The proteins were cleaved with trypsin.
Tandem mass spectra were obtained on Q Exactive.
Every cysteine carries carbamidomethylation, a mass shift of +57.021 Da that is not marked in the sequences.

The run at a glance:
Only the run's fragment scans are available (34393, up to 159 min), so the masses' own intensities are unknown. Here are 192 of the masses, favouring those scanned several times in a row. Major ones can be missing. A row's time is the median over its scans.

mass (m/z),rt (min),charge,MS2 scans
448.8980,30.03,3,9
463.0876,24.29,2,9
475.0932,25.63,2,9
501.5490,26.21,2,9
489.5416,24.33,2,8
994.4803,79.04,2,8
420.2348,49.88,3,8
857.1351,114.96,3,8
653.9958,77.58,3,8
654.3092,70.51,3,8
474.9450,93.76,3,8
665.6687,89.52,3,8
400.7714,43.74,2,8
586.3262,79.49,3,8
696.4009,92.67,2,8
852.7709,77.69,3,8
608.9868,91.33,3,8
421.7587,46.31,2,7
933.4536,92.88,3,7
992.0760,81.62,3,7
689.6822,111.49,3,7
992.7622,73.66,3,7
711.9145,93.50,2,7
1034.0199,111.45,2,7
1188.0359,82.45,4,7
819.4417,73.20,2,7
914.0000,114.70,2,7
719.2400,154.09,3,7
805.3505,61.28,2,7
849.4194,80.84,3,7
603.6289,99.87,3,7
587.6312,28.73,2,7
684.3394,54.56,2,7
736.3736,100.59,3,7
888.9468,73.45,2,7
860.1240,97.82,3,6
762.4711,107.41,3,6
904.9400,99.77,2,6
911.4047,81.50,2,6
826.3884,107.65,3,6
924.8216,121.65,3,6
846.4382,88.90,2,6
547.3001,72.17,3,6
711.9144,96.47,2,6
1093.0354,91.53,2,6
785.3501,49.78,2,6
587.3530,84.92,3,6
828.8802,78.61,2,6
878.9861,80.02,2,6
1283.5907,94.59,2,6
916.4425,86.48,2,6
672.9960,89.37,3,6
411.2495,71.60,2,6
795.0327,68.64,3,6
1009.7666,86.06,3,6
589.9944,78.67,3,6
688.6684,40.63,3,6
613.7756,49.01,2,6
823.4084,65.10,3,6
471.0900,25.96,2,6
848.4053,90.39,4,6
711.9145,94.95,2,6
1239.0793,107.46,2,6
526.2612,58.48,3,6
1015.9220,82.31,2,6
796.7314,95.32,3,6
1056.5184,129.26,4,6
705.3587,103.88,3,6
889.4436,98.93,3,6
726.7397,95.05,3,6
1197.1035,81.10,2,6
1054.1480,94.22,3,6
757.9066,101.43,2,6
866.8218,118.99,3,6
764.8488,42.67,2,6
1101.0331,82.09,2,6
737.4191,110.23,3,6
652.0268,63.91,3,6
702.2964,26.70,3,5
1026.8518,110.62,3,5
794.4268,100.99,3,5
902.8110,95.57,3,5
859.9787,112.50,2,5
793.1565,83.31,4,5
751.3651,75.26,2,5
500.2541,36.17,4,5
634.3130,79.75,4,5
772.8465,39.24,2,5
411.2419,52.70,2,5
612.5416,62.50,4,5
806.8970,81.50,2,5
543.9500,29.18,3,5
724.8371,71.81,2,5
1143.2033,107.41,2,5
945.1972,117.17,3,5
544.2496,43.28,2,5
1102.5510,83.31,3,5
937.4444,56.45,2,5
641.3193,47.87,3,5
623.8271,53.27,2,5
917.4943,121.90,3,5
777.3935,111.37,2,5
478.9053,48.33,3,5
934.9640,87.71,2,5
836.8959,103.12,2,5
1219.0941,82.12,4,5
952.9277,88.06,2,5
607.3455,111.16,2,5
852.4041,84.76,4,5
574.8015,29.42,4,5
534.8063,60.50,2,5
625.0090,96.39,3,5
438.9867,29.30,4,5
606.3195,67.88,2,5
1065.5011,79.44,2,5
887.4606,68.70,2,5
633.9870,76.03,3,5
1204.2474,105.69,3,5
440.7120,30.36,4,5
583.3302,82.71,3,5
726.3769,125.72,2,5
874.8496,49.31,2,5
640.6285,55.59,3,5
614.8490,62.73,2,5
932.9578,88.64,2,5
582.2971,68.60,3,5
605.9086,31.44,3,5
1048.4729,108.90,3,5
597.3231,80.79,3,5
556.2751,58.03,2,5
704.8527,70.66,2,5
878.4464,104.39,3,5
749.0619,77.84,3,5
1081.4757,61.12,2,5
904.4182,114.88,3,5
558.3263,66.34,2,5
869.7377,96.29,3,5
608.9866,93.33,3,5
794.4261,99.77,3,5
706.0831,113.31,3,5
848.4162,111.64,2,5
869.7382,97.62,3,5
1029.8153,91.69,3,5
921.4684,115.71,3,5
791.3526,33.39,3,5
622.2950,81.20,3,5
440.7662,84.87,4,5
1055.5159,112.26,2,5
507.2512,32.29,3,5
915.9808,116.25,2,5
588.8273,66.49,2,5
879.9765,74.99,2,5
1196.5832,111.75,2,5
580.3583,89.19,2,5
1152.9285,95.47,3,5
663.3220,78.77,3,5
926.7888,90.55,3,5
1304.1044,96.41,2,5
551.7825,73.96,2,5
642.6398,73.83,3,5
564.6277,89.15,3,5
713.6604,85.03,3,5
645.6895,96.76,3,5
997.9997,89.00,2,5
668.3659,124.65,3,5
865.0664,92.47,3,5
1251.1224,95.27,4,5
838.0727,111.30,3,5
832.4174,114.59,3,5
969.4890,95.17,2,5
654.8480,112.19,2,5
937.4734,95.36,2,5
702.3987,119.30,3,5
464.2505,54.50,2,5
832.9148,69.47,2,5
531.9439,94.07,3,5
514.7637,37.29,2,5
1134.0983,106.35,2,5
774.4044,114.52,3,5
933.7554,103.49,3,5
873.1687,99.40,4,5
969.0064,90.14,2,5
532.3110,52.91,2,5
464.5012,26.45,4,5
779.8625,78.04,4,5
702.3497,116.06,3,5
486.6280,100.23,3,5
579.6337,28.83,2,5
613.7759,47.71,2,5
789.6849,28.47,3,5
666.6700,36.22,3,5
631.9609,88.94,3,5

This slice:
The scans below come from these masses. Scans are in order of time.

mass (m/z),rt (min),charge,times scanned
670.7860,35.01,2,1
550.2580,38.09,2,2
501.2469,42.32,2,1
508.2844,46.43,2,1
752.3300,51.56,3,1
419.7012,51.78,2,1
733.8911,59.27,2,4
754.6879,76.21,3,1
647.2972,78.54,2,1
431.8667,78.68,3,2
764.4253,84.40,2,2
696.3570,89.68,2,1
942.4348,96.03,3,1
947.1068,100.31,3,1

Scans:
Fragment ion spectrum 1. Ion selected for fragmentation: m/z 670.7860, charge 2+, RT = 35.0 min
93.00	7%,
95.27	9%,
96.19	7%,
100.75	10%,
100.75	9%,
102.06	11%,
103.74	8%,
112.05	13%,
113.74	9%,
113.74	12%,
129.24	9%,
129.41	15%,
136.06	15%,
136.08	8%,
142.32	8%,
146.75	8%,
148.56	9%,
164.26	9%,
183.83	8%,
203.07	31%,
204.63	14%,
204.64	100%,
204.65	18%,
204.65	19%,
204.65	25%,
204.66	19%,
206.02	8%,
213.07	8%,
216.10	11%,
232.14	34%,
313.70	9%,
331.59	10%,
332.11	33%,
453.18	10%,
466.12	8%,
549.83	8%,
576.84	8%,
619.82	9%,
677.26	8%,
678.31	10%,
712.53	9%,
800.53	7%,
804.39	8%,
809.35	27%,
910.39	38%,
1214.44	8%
Identified fragments: 232.14 (y2 +GR) | 678.31 (y6) | 809.35 (y7 +M) | 910.39 (y8 +T) | 203.07 (b2 +SD) | 332.11 (b3 +E) | 102.06 (E immonium)
Rank 1: SDEVTMTTEDGR - almost certain, 99%

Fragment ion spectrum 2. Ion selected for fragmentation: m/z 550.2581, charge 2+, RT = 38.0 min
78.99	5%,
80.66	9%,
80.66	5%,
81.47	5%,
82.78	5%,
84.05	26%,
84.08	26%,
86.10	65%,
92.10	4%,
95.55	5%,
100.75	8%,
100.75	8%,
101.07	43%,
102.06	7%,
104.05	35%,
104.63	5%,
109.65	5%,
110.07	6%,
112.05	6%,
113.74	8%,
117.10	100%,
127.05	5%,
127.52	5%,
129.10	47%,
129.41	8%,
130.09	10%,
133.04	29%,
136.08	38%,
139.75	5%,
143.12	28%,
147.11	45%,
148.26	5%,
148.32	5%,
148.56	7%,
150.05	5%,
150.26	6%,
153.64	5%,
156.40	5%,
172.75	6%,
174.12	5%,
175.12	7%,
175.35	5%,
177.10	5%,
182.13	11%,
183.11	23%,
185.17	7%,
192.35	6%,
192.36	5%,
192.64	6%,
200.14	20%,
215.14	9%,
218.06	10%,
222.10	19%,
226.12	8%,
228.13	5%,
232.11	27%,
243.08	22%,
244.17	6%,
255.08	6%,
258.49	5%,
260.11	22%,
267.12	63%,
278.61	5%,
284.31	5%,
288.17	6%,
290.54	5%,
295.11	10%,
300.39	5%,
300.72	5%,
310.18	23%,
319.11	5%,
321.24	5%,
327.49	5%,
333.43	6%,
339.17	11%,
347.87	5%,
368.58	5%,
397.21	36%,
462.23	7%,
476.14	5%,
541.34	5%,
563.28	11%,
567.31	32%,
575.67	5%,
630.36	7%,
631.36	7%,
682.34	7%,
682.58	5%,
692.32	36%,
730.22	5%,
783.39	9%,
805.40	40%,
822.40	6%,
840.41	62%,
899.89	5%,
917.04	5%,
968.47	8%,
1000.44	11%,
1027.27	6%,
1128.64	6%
Identified fragments: 147.11 (y1 +K) | 310.18 (y2 +Y) | 397.21 (y3 +S) | 567.31 (y5 +GI) | 682.34 (y6 +D) | 783.39 (y7 +T) | 840.41 (y8 +G) | 1000.44 (y9 +C) | 260.11 (b2 +VC) | 129.10 (y1-H2O) | 130.09 (y1-NH3) | 822.40 (y8-H2O) | 232.11 (a2) | 319.11 (internal CGT) | 84.08 (K-NH3 immonium) | 86.10 (L/I immonium) | 133.04 (C(cam) immonium) | 136.08 (Y immonium)
Rank 1: VCGTDGISYK - almost certain, 99%

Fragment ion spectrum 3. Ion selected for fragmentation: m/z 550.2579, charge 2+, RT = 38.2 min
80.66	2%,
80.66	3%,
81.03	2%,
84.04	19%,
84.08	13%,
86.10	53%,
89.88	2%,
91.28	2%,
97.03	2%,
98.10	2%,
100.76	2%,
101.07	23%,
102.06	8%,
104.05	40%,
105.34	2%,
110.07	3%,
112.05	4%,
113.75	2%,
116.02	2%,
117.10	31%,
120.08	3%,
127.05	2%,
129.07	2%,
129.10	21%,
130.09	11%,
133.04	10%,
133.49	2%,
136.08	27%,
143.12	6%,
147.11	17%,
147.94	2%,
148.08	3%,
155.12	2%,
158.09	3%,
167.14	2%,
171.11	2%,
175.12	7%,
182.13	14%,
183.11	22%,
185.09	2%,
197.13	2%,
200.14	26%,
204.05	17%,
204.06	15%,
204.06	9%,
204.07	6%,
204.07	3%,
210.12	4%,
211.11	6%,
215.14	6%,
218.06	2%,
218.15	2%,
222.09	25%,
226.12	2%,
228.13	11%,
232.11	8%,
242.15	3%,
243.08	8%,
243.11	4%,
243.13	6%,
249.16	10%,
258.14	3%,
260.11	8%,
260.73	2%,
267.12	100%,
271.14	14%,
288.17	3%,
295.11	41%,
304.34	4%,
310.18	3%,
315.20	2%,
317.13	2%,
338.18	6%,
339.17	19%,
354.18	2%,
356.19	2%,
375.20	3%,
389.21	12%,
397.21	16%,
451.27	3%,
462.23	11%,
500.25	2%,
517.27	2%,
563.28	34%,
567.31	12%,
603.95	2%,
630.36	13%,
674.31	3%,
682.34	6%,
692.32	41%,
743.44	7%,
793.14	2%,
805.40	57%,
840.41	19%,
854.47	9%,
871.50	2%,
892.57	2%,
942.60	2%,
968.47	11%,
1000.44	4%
The same precursor as scan 2 and at about the same time. The peaks in common include scan 2's b2, y1, y2, y3, y5, y6, y8 and y9.
Identified fragments: 147.11 (y1 +K) | 310.18 (y2 +Y) | 397.21 (y3 +S) | 567.31 (y5 +GI) | 682.34 (y6 +D) | 840.41 (y8 +GT) | 1000.44 (y9 +C) | 260.11 (b2 +VC) | 317.13 (b3 +G) | 129.10 (y1-H2O) | 130.09 (y1-NH3) | 232.11 (a2) | 84.08 (K-NH3 immonium) | 86.10 (L/I immonium) | 133.04 (C(cam) immonium) | 136.08 (Y immonium)
Rank 1: VCGTDGISYK - almost certain, 99%

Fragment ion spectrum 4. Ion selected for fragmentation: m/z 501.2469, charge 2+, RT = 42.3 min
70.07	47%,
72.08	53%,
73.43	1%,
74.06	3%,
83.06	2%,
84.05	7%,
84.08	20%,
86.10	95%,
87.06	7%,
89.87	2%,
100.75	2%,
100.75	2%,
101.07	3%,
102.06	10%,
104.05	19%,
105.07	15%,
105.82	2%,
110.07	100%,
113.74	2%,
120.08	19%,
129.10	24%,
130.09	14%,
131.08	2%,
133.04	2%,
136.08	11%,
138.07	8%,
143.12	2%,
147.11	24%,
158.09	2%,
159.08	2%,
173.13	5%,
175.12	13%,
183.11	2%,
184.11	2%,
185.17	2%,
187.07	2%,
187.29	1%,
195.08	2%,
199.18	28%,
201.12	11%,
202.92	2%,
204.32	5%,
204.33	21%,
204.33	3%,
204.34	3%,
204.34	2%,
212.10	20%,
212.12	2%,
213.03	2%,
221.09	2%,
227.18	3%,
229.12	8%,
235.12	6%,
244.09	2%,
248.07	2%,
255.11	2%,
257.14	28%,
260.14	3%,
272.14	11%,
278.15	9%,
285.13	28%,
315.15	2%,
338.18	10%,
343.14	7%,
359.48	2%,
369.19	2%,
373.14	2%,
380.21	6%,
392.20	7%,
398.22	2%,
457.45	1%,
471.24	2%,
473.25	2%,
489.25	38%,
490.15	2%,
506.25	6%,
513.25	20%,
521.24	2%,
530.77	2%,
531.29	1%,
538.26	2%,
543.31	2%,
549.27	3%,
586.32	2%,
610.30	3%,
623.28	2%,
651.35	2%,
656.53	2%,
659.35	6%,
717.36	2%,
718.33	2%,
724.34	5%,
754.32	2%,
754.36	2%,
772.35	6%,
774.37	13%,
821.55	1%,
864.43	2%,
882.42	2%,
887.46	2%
Identified fragments: 147.11 (y1 +K) | 278.15 (y2 +M) | 392.20 (y3 +N) | 489.25 (y4 +P) | 717.36 (y6 +LD) | 864.43 (y7 +F) | 285.13 (b2 +HF) | 398.22 (b3 +L) | 513.25 (b4 +D) | 610.30 (b5 +P) | 724.34 (b6 +N) | 129.10 (y1-H2O) | 130.09 (y1-NH3) | 260.14 (y2-H2O) | 471.24 (y4-H2O) | 380.21 (b3-H2O) | 257.14 (a2) | 184.11 (internal PN-CO) | 201.12 (internal LD-CO) | 212.10 (internal PN) | 229.12 (internal LD) | 343.14 (internal PNM) | 70.07 (P immonium) | 84.08 (K-NH3 immonium) | 86.10 (L/I immonium) | 87.06 (N immonium) | 104.05 (M immonium) | 110.07 (H immonium) | 120.08 (F immonium)
Rank 1: HFLDPNMK - almost certain, 99%
Probable co-eluting peptide: RDPHLACIAYER [z=3] - 175.12 (y1) | 272.14 (b2) | 369.19 (b3) | 506.25 (b4) | 538.26 (y4) | 651.35 (y5) | 882.42 (y7)

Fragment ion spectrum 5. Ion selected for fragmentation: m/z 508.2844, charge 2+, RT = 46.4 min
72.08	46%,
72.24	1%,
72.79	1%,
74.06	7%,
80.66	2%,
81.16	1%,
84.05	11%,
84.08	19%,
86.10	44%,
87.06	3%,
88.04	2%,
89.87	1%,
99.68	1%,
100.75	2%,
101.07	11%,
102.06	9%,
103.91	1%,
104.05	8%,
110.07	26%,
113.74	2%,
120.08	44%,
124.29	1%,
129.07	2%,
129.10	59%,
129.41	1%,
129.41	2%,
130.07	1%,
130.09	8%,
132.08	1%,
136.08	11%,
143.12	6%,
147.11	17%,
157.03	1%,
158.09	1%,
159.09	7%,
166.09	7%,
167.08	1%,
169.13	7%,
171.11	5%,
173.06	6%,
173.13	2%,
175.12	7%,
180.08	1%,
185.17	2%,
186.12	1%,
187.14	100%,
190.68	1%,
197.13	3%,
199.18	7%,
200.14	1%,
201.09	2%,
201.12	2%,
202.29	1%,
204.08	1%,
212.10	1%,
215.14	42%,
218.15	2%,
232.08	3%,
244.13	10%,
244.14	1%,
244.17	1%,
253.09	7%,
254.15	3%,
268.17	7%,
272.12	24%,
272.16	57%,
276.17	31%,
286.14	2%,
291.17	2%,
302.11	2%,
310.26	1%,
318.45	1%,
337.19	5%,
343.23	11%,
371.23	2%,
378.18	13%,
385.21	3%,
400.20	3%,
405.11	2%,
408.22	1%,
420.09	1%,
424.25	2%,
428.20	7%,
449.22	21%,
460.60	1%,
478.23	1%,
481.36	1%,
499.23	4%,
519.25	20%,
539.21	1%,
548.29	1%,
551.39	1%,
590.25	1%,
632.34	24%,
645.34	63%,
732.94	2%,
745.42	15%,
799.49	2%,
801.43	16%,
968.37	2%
Identified fragments: 147.11 (y1 +K) | 218.15 (y2 +A) | 378.18 (y3 +C) | 449.22 (y4 +A) | 548.29 (y5 +V) | 645.34 (y6 +P) | 801.43 (y8 +GV) | 215.14 (b2 +TL) | 272.16 (b3 +G) | 371.23 (b4 +V) | 129.10 (y1-H2O) | 130.09 (y1-NH3) | 200.14 (y2-H2O) | 201.12 (y2-NH3) | 197.13 (b2-H2O) | 254.15 (b3-H2O) | 74.06 (a1) | 187.14 (a2) | 244.17 (a3) | 343.23 (a4) | 143.12 (internal LG-CO) | 171.11 (internal LG) | 204.08 (internal AC-CO) | 232.08 (internal AC) | 268.17 (internal PVA) | 428.20 (internal PVAC) | 499.23 (internal PVACA) | 72.08 (V immonium) | 84.08 (K-NH3 immonium) | 86.10 (L/I immonium)
Rank 1: TLGVPVACAK - almost certain, 99%
Probable co-eluting peptide: DGVILGADTR [z=2] - 173.06 (b2) | 175.12 (y1) | 272.12 (b3) | 276.17 (y2) | 385.21 (b4) | 519.25 (y5) | 632.34 (y6) | 745.42 (y7)

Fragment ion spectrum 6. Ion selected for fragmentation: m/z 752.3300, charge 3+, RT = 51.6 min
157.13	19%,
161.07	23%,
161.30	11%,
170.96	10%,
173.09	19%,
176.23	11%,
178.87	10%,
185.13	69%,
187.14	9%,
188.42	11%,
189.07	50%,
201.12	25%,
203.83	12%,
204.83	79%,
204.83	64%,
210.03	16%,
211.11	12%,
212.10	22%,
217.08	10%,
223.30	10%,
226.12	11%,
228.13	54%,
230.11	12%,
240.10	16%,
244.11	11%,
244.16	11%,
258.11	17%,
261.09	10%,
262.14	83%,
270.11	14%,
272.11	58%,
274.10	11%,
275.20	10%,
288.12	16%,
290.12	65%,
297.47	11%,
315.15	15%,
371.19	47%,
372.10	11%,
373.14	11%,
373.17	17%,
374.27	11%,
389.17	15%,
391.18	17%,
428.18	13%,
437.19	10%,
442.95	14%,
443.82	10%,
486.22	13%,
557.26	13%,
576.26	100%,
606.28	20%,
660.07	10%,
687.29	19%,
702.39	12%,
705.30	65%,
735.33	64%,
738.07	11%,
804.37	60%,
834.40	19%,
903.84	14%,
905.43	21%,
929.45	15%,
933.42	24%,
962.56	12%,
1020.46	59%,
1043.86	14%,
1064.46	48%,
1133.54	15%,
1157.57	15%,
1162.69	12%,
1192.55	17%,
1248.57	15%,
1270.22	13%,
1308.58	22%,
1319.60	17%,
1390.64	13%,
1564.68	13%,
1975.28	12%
Identified fragments: 262.14 (y2 +DK) | 391.18 (y3 +E) | 576.26 (y5 +GQ) | 705.30 (y6 +E) | 804.37 (y7 +V) | 933.42 (y8 +E) | 1064.46 (y9 +M) | 1192.55 (y10 +K) | 1564.68 (y13 +EQD) | 189.07 (b2 +MG) | 290.12 (b3 +T) | 373.17 (y3-H2O) | 687.29 (y6-H2O) | 272.11 (b3-H2O) | 161.07 (a2) | 212.10 (internal GTA-H2O) | 230.11 (internal GTA) | 270.11 (internal ATD-H2O) | 288.12 (internal ATD) | 371.19 (internal IEQ) | 373.14 (internal EQD) | 389.17 (internal TATD) | 486.22 (internal DIEQ)
Rank 1: MGTATDIEQDKMEVEGQEDK selected as M+1 - about even, 45%; alternatively MGTATDIEQ(+0.98)DKMEVEGQEDK - about even, 45%
The extra dalton could be deamidation or an isotope peak.

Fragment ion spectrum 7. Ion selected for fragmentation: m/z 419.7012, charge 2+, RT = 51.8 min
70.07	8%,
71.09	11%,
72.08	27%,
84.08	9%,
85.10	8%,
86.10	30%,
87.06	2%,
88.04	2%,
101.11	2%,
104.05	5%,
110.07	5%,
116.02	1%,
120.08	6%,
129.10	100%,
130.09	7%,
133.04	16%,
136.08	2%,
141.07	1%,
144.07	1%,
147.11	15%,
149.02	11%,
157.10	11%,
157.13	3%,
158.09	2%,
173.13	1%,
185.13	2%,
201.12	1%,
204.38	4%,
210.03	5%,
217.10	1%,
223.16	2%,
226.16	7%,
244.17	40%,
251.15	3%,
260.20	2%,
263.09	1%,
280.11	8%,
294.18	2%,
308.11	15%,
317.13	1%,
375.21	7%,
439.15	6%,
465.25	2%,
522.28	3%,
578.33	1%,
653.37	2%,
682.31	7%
Identified fragments: 147.11 (y1 +K) | 244.17 (y2 +P) | 375.21 (y3 +M) | 522.28 (y4 +F) | 682.31 (y5 +C) | 157.10 (b2 +GV) | 317.13 (b3 +C) | 130.09 (y1-NH3) | 226.16 (y2-H2O) | 129.10 (a2) | 280.11 (internal CF-CO) | 308.11 (internal CF) | 439.15 (internal CFM) | 70.07 (P immonium) | 72.08 (V immonium) | 84.08 (K-NH3 immonium) | 101.11 (K immonium) | 104.05 (M immonium) | 120.08 (F immonium) | 133.04 (C(cam) immonium)
Rank 1: GVCFMPK - almost certain, 99%

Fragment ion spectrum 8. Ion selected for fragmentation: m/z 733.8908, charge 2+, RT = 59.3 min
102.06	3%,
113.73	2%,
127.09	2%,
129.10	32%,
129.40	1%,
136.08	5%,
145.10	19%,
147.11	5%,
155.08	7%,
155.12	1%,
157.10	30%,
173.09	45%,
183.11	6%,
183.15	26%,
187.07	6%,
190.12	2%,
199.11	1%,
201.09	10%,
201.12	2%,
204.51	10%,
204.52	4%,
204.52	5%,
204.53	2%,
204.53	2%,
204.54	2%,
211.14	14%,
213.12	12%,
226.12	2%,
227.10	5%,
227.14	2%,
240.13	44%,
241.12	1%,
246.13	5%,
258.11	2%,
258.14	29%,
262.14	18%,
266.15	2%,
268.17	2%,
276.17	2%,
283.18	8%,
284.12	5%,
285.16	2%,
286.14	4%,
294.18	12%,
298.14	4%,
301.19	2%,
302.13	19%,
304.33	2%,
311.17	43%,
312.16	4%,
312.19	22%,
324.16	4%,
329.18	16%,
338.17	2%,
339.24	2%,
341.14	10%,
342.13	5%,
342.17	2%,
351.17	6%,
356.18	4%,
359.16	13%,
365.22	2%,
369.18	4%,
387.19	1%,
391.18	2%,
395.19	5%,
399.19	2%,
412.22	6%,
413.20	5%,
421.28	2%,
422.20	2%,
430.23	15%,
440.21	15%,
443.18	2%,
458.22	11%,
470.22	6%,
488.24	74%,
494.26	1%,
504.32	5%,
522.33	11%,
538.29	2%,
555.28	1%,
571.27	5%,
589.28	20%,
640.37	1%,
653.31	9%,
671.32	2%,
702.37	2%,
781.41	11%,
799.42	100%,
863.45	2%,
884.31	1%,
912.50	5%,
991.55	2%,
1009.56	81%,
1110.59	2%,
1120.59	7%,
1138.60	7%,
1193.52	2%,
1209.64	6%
Identified fragments: 147.11 (y1 +K) | 262.14 (y2 +D) | 391.18 (y3 +E) | 488.24 (y4 +P) | 589.28 (y5 +T) | 702.37 (y6 +L) | 799.42 (y7 +P) | 912.50 (y8 +I) | 1009.56 (y9 +P) | 1138.60 (y10 +E) | 1209.64 (y11 +A) | 157.10 (b2 +GV) | 258.14 (b3 +T) | 329.18 (b4 +A) | 458.22 (b5 +E) | 555.28 (b6 +P) | 470.22 (y4-H2O) | 571.27 (y5-H2O) | 781.41 (y7-H2O) | 991.55 (y9-H2O) | 1120.59 (y10-H2O) | 240.13 (b3-H2O) | 311.17 (b4-H2O) | 440.21 (b5-H2O) | 129.10 (a2) | 301.19 (a4) | 430.23 (a5) | 145.10 (internal TA-CO) | 155.08 (internal TA-H2O) | 173.09 (internal TA) | 183.11 (internal VT-H2O) | 183.15 (internal PI-CO) | 199.11 (internal TP) | 201.09 (internal AE) | 201.12 (internal VT) | 211.14 (internal PI) | 227.10 (internal EP) | 284.12 (internal TAE-H2O) | 294.18 (internal PLT-H2O) | 298.14 (internal AEP) | 302.13 (internal TAE) | 312.19 (internal PLT) | 342.13 (internal PED) | 399.19 (internal TAEP) | 421.28 (internal PIPL) | 443.18 (internal TPED) | 522.33 (internal PIPLT) | 538.29 (internal PLTPE) | 653.31 (internal PLTPED) | 102.06 (E immonium)
Rank 1: GVTAEPIPLTPEDK - almost certain, 99%

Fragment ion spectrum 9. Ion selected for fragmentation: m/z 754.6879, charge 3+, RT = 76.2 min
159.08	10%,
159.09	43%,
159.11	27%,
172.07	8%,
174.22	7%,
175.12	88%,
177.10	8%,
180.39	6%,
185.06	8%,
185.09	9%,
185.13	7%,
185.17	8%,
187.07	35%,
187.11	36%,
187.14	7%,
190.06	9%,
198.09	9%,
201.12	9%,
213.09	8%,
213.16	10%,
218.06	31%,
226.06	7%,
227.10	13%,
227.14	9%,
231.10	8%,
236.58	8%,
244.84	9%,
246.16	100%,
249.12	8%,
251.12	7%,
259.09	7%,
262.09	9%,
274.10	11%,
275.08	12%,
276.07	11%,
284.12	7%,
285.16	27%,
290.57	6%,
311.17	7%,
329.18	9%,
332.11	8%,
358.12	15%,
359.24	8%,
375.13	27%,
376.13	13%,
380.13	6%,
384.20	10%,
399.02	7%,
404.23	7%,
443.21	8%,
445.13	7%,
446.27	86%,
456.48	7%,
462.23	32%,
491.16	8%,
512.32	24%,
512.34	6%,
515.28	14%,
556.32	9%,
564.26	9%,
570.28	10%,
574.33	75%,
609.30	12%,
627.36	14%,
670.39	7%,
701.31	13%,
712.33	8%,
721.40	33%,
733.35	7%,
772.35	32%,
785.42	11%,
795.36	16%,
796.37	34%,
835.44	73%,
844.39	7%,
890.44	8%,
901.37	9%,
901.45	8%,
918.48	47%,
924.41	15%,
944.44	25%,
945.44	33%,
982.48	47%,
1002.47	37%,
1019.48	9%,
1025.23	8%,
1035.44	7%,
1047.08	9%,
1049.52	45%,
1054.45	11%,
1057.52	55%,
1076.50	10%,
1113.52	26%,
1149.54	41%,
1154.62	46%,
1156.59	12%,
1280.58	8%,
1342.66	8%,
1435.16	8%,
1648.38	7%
Identified fragments: none
Rank 1: no reliable match

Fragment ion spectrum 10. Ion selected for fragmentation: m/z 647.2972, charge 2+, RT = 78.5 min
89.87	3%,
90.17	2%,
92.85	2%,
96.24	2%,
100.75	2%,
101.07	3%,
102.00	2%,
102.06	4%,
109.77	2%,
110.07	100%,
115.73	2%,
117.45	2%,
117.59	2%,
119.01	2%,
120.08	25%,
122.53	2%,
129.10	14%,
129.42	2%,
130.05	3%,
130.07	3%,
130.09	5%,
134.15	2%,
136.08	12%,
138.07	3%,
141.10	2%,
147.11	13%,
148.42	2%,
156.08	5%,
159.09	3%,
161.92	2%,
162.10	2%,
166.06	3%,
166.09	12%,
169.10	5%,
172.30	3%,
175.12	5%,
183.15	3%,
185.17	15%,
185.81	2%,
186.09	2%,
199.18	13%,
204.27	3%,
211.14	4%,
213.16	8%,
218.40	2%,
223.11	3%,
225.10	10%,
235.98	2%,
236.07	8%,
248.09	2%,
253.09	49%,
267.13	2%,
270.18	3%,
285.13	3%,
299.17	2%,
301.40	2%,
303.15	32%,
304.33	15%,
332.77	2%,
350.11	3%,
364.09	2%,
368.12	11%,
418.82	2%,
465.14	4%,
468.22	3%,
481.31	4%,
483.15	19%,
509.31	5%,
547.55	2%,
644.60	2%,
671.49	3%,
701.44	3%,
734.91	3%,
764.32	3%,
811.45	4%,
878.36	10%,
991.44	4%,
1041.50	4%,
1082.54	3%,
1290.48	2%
Identified fragments: 166.09 (y1 +F) | 303.15 (y2 +H) | 811.45 (y7) | 1041.50 (y9 +DD) | 253.09 (b2 +DH) | 368.12 (b3 +D) | 483.15 (b4 +D) | 764.32 (b7 +PLA) | 878.36 (b8 +N) | 991.44 (b9 +I) | 285.13 (y2-H2O) | 350.11 (b3-H2O) | 465.14 (b4-H2O) | 225.10 (a2) | 183.15 (internal PL-CO) | 186.09 (internal AN) | 211.14 (internal PL) | 299.17 (internal LAN) | 509.31 (internal PLANI) | 110.07 (H immonium) | 120.08 (F immonium)
Rank 1: DHDDPLANIHF - almost certain, 99%

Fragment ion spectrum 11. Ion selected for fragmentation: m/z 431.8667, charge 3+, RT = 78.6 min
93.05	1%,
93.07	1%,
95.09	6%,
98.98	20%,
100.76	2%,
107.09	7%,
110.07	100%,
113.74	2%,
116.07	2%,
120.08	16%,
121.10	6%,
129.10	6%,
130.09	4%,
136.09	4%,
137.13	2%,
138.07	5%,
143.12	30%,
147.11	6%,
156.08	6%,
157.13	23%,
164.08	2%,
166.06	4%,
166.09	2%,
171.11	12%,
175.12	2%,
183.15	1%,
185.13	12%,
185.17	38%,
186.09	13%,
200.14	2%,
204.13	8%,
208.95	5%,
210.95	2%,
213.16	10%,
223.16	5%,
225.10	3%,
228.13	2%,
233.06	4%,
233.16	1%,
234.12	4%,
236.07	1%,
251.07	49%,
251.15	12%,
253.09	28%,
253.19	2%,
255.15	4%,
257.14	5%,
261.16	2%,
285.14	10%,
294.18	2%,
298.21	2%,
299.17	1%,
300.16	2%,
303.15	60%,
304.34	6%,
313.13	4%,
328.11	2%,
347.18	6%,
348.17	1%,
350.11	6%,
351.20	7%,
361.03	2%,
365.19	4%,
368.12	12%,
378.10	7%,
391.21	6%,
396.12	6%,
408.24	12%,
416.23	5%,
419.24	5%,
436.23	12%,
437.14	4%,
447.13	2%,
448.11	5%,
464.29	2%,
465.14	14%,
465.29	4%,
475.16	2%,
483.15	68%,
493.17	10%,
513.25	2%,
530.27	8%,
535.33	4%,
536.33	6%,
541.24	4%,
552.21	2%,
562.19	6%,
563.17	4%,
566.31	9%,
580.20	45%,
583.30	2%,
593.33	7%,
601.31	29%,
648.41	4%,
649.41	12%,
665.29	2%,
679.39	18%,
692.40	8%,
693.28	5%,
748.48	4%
Same neutral mass as scan 10, at another charge and at about the same time. Recurring here: that scan's b2, b3, b4, y1 and y2.
Identified fragments: 166.09 (y1 +F) | 303.15 (y2 +H) | 416.23 (y3 +I) | 530.27 (y4 +N) | 601.31 (y5 +A) | 253.09 (b2 +DH) | 368.12 (b3 +D) | 483.15 (b4 +D) | 580.20 (b5 +P) | 693.28 (b6 +L) | 285.14 (y2-H2O) | 513.25 (y4-NH3) | 350.11 (b3-H2O) | 465.14 (b4-H2O) | 562.19 (b5-H2O) | 225.10 (a2) | 552.21 (a5) | 665.29 (a6) | 157.13 (internal LA-CO) | 185.13 (internal LA) | 186.09 (internal AN) | 200.14 (internal NI-CO) | 223.16 (internal IH-CO) | 228.13 (internal NI) | 251.15 (internal IH) | 299.17 (internal LAN) | 328.11 (internal DDP) | 365.19 (internal NIH) | 436.23 (internal ANIH) | 110.07 (H immonium) | 120.08 (F immonium)
Rank 1: DHDDPLANIHF - almost certain, 99%

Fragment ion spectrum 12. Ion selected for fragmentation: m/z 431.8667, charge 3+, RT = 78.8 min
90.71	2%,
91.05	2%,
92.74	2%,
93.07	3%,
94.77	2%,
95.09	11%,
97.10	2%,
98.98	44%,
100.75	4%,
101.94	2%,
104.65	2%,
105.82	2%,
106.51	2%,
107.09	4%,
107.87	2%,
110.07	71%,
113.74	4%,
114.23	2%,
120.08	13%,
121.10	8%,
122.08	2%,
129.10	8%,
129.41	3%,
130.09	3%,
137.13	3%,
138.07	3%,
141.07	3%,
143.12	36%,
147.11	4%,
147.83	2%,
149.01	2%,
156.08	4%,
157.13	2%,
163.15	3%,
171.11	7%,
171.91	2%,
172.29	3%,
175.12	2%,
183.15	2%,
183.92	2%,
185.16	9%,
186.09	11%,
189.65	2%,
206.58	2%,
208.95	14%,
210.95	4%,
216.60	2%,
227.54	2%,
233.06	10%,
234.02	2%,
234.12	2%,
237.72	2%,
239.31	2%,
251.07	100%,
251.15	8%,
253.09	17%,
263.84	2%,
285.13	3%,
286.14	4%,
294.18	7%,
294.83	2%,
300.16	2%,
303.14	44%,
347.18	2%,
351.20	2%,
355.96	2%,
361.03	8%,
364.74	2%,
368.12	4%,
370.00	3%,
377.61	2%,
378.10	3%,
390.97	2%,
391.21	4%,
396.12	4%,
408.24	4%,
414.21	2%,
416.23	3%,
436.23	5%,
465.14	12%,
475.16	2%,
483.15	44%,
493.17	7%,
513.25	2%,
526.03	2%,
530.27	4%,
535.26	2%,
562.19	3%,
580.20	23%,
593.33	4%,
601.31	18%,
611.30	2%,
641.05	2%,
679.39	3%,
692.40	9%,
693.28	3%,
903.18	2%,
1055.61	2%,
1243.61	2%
The same precursor as scan 11 and at about the same time. Shared peaks include that scan's b3, b4, b5, b6, y2, y3, y4 and y5.
Identified fragments: 303.14 (y2 +HF) | 416.23 (y3 +I) | 530.27 (y4 +N) | 601.31 (y5 +A) | 253.09 (b2 +DH) | 368.12 (b3 +D) | 483.15 (b4 +D) | 580.20 (b5 +P) | 693.28 (b6 +L) | 285.13 (y2-H2O) | 513.25 (y4-NH3) | 465.14 (b4-H2O) | 562.19 (b5-H2O) | 436.23 (internal ANIH) | 110.07 (H immonium) | 120.08 (F immonium)
Rank 1: DHDDPLANIHF - almost certain, 99%

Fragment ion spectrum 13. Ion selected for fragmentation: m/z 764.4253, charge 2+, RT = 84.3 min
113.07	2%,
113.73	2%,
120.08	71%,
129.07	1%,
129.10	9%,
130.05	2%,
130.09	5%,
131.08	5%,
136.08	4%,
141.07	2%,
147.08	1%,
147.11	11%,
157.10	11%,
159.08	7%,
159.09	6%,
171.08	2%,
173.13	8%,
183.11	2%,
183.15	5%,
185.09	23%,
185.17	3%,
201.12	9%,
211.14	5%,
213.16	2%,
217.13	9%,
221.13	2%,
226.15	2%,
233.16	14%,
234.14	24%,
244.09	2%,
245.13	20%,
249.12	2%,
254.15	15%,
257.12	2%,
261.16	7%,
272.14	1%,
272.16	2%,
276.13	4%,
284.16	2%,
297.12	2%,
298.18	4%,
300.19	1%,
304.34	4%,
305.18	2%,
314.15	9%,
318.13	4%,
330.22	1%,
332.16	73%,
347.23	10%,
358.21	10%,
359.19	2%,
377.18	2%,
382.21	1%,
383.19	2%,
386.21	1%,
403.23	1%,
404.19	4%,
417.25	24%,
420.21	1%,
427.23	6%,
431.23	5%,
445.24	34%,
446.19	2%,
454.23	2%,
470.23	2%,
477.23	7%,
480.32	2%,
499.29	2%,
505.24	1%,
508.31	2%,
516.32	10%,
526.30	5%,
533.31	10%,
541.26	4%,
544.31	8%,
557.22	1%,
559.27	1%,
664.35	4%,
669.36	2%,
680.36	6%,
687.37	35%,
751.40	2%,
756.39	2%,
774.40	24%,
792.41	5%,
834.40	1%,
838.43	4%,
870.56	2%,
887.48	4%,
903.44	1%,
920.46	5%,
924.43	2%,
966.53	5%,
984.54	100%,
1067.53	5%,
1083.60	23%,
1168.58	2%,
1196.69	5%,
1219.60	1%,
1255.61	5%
Identified fragments: 147.11 (y1 +K) | 234.14 (y2 +S) | 305.18 (y3 +A) | 420.21 (y4 +D) | 477.23 (y5 +G) | 687.37 (y7 +PL) | 774.40 (y8 +S) | 887.48 (y9 +I) | 984.54 (y10 +P) | 1083.60 (y11 +V) | 1196.69 (y12 +I) | 185.09 (b2 +SP) | 332.16 (b3 +F) | 445.24 (b4 +I) | 544.31 (b5 +V) | 129.10 (y1-H2O) | 130.09 (y1-NH3) | 669.36 (y7-H2O) | 756.39 (y8-H2O) | 966.53 (y10-H2O) | 314.15 (b3-H2O) | 427.23 (b4-H2O) | 526.30 (b5-H2O) | 157.10 (a2) | 417.25 (a4) | 516.32 (a5) | 131.08 (internal AS-CO) | 141.07 (internal AS-H2O) | 159.08 (internal AS) | 173.13 (internal IS-CO) | 183.11 (internal IS-H2O) | 183.15 (internal PI-CO) | 185.17 (internal IV-CO) | 201.12 (internal IS) | 211.14 (internal PI) | 213.16 (internal IV) | 217.13 (internal PF-CO) | 233.16 (internal FI-CO) | 244.09 (internal GDA) | 245.13 (internal PF) | 261.16 (internal FI) | 298.18 (internal PIS) | 358.21 (internal PFI) | 383.19 (internal PLGD) | 454.23 (internal PLGDA) | 508.31 (internal PISPL) | 541.26 (internal PLGDAS) | 120.08 (F immonium)
Rank 1: SPFIVPISPLGDASK - almost certain, 99%

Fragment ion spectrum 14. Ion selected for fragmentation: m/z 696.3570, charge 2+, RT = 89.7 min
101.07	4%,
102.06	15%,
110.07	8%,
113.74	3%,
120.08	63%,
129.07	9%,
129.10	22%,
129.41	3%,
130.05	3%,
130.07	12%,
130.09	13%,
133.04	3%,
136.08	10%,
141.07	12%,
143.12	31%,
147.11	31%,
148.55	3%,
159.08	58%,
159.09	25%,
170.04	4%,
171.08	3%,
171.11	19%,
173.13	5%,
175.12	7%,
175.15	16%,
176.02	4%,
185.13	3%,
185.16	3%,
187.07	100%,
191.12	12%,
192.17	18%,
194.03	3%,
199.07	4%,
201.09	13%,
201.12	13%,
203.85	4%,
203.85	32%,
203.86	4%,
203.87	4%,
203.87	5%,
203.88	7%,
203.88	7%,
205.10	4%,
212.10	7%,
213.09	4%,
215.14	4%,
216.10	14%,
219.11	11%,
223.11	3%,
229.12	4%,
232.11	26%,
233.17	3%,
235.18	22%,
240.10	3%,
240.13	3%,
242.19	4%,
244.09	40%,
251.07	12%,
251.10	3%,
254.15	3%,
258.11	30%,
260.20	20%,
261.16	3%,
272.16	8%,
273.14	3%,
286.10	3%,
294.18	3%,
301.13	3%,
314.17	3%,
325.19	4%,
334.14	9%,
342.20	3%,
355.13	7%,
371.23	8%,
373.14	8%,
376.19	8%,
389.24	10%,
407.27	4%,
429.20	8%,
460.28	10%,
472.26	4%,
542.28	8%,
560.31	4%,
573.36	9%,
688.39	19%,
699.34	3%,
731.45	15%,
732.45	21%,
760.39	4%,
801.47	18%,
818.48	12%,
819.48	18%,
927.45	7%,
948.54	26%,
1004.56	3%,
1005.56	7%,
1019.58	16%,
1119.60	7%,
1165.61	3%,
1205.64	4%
Identified fragments: 147.11 (y1 +K) | 260.20 (y2 +I) | 389.24 (y3 +E) | 460.28 (y4 +A) | 573.36 (y5 +L) | 688.39 (y6 +D) | 801.47 (y7 +L) | 948.54 (y8 +F) | 1019.58 (y9 +A) | 1205.64 (y11 +GE) | 187.07 (b2 +DA) | 244.09 (b3 +G) | 373.14 (b4 +E) | 129.10 (y1-H2O) | 130.09 (y1-NH3) | 242.19 (y2-H2O) | 371.23 (y3-H2O) | 355.13 (b4-H2O) | 159.08 (a2) | 216.10 (a3) | 101.07 (internal AG-CO) | 129.07 (internal AG) | 185.13 (internal LA) | 191.12 (internal AF-CO) | 201.09 (internal EA) | 201.12 (internal LD-CO) | 219.11 (internal AF) | 229.12 (internal LD) | 233.17 (internal FL-CO) | 240.10 (internal AGE-H2O) | 258.11 (internal AGE) | 261.16 (internal FL) | 314.17 (internal LAE) | 342.20 (internal LDL) | 376.19 (internal FLD) | 429.20 (internal DLAE) | 102.06 (E immonium) | 120.08 (F immonium)
Rank 1: DAGEAFLDLAEIK - almost certain, 99%
Probable co-eluting peptide: GLTNWSPNLFLK [z=2] - 171.11 (b2) | 272.16 (b3) | 407.27 (y3) | 731.45 (y6) | 818.48 (y7) | 1004.56 (y8)

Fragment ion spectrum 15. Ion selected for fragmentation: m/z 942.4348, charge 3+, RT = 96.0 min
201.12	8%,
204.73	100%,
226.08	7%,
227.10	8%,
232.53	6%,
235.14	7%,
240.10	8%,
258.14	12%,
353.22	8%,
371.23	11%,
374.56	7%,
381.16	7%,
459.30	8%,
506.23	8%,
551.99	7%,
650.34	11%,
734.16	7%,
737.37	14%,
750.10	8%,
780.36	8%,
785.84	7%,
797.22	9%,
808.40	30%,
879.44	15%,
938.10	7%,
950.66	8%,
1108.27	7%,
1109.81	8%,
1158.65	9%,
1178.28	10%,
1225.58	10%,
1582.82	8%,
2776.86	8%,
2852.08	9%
Identified fragments: 650.34 (y6) | 737.37 (y7 +S) | 808.40 (y8 +A) | 879.44 (y9 +A) | 258.14 (b2 +EK) | 371.23 (b3 +L) | 353.22 (b3-H2O)
Rank 1: EKLCYVALDFEQ(+0.98)EMSTAASSSSLEK selected as M+1 - more likely than not, 80%; alternatively EKLCYVALDFEQEMSTAASSSSLEK selected as M+2 - less likely, 5%
The extra dalton could be deamidation or an isotope peak.

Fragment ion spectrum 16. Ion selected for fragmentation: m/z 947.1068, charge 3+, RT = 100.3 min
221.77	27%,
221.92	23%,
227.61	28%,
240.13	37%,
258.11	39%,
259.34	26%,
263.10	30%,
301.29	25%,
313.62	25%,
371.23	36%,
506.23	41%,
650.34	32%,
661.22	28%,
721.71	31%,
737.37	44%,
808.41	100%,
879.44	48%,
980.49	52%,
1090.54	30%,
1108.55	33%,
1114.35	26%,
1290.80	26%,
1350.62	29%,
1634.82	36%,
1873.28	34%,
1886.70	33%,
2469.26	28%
Identified fragments: 650.34 (y6) | 737.37 (y7 +S) | 808.41 (y8 +A) | 879.44 (y9 +A) | 980.49 (y10 +T) | 371.23 (b3 +EKL) | 240.13 (b2-H2O)
Rank 1: EKLCYVALDFEQEM(+15.99)STAASSSSLEK - highly likely, 90%

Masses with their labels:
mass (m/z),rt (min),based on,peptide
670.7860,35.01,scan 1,SDEVTMTTEDGR
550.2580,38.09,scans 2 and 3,VCGTDGISYK
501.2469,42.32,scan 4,HFLDPNMK
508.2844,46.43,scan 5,TLGVPVACAK
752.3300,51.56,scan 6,MGTATDIEQDKMEVEGQEDK selected as M+1 (uncertain)
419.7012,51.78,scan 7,GVCFMPK
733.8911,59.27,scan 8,GVTAEPIPLTPEDK
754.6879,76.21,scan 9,unlabelled
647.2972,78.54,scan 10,DHDDPLANIHF
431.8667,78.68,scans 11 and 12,DHDDPLANIHF
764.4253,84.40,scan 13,SPFIVPISPLGDASK
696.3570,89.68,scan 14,DAGEAFLDLAEIK
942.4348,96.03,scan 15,EKLCYVALDFEQ(+0.98)EMSTAASSSSLEK selected as M+1 (uncertain)
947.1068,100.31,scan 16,EKLCYVALDFEQEM(+15.99)STAASSSSLEK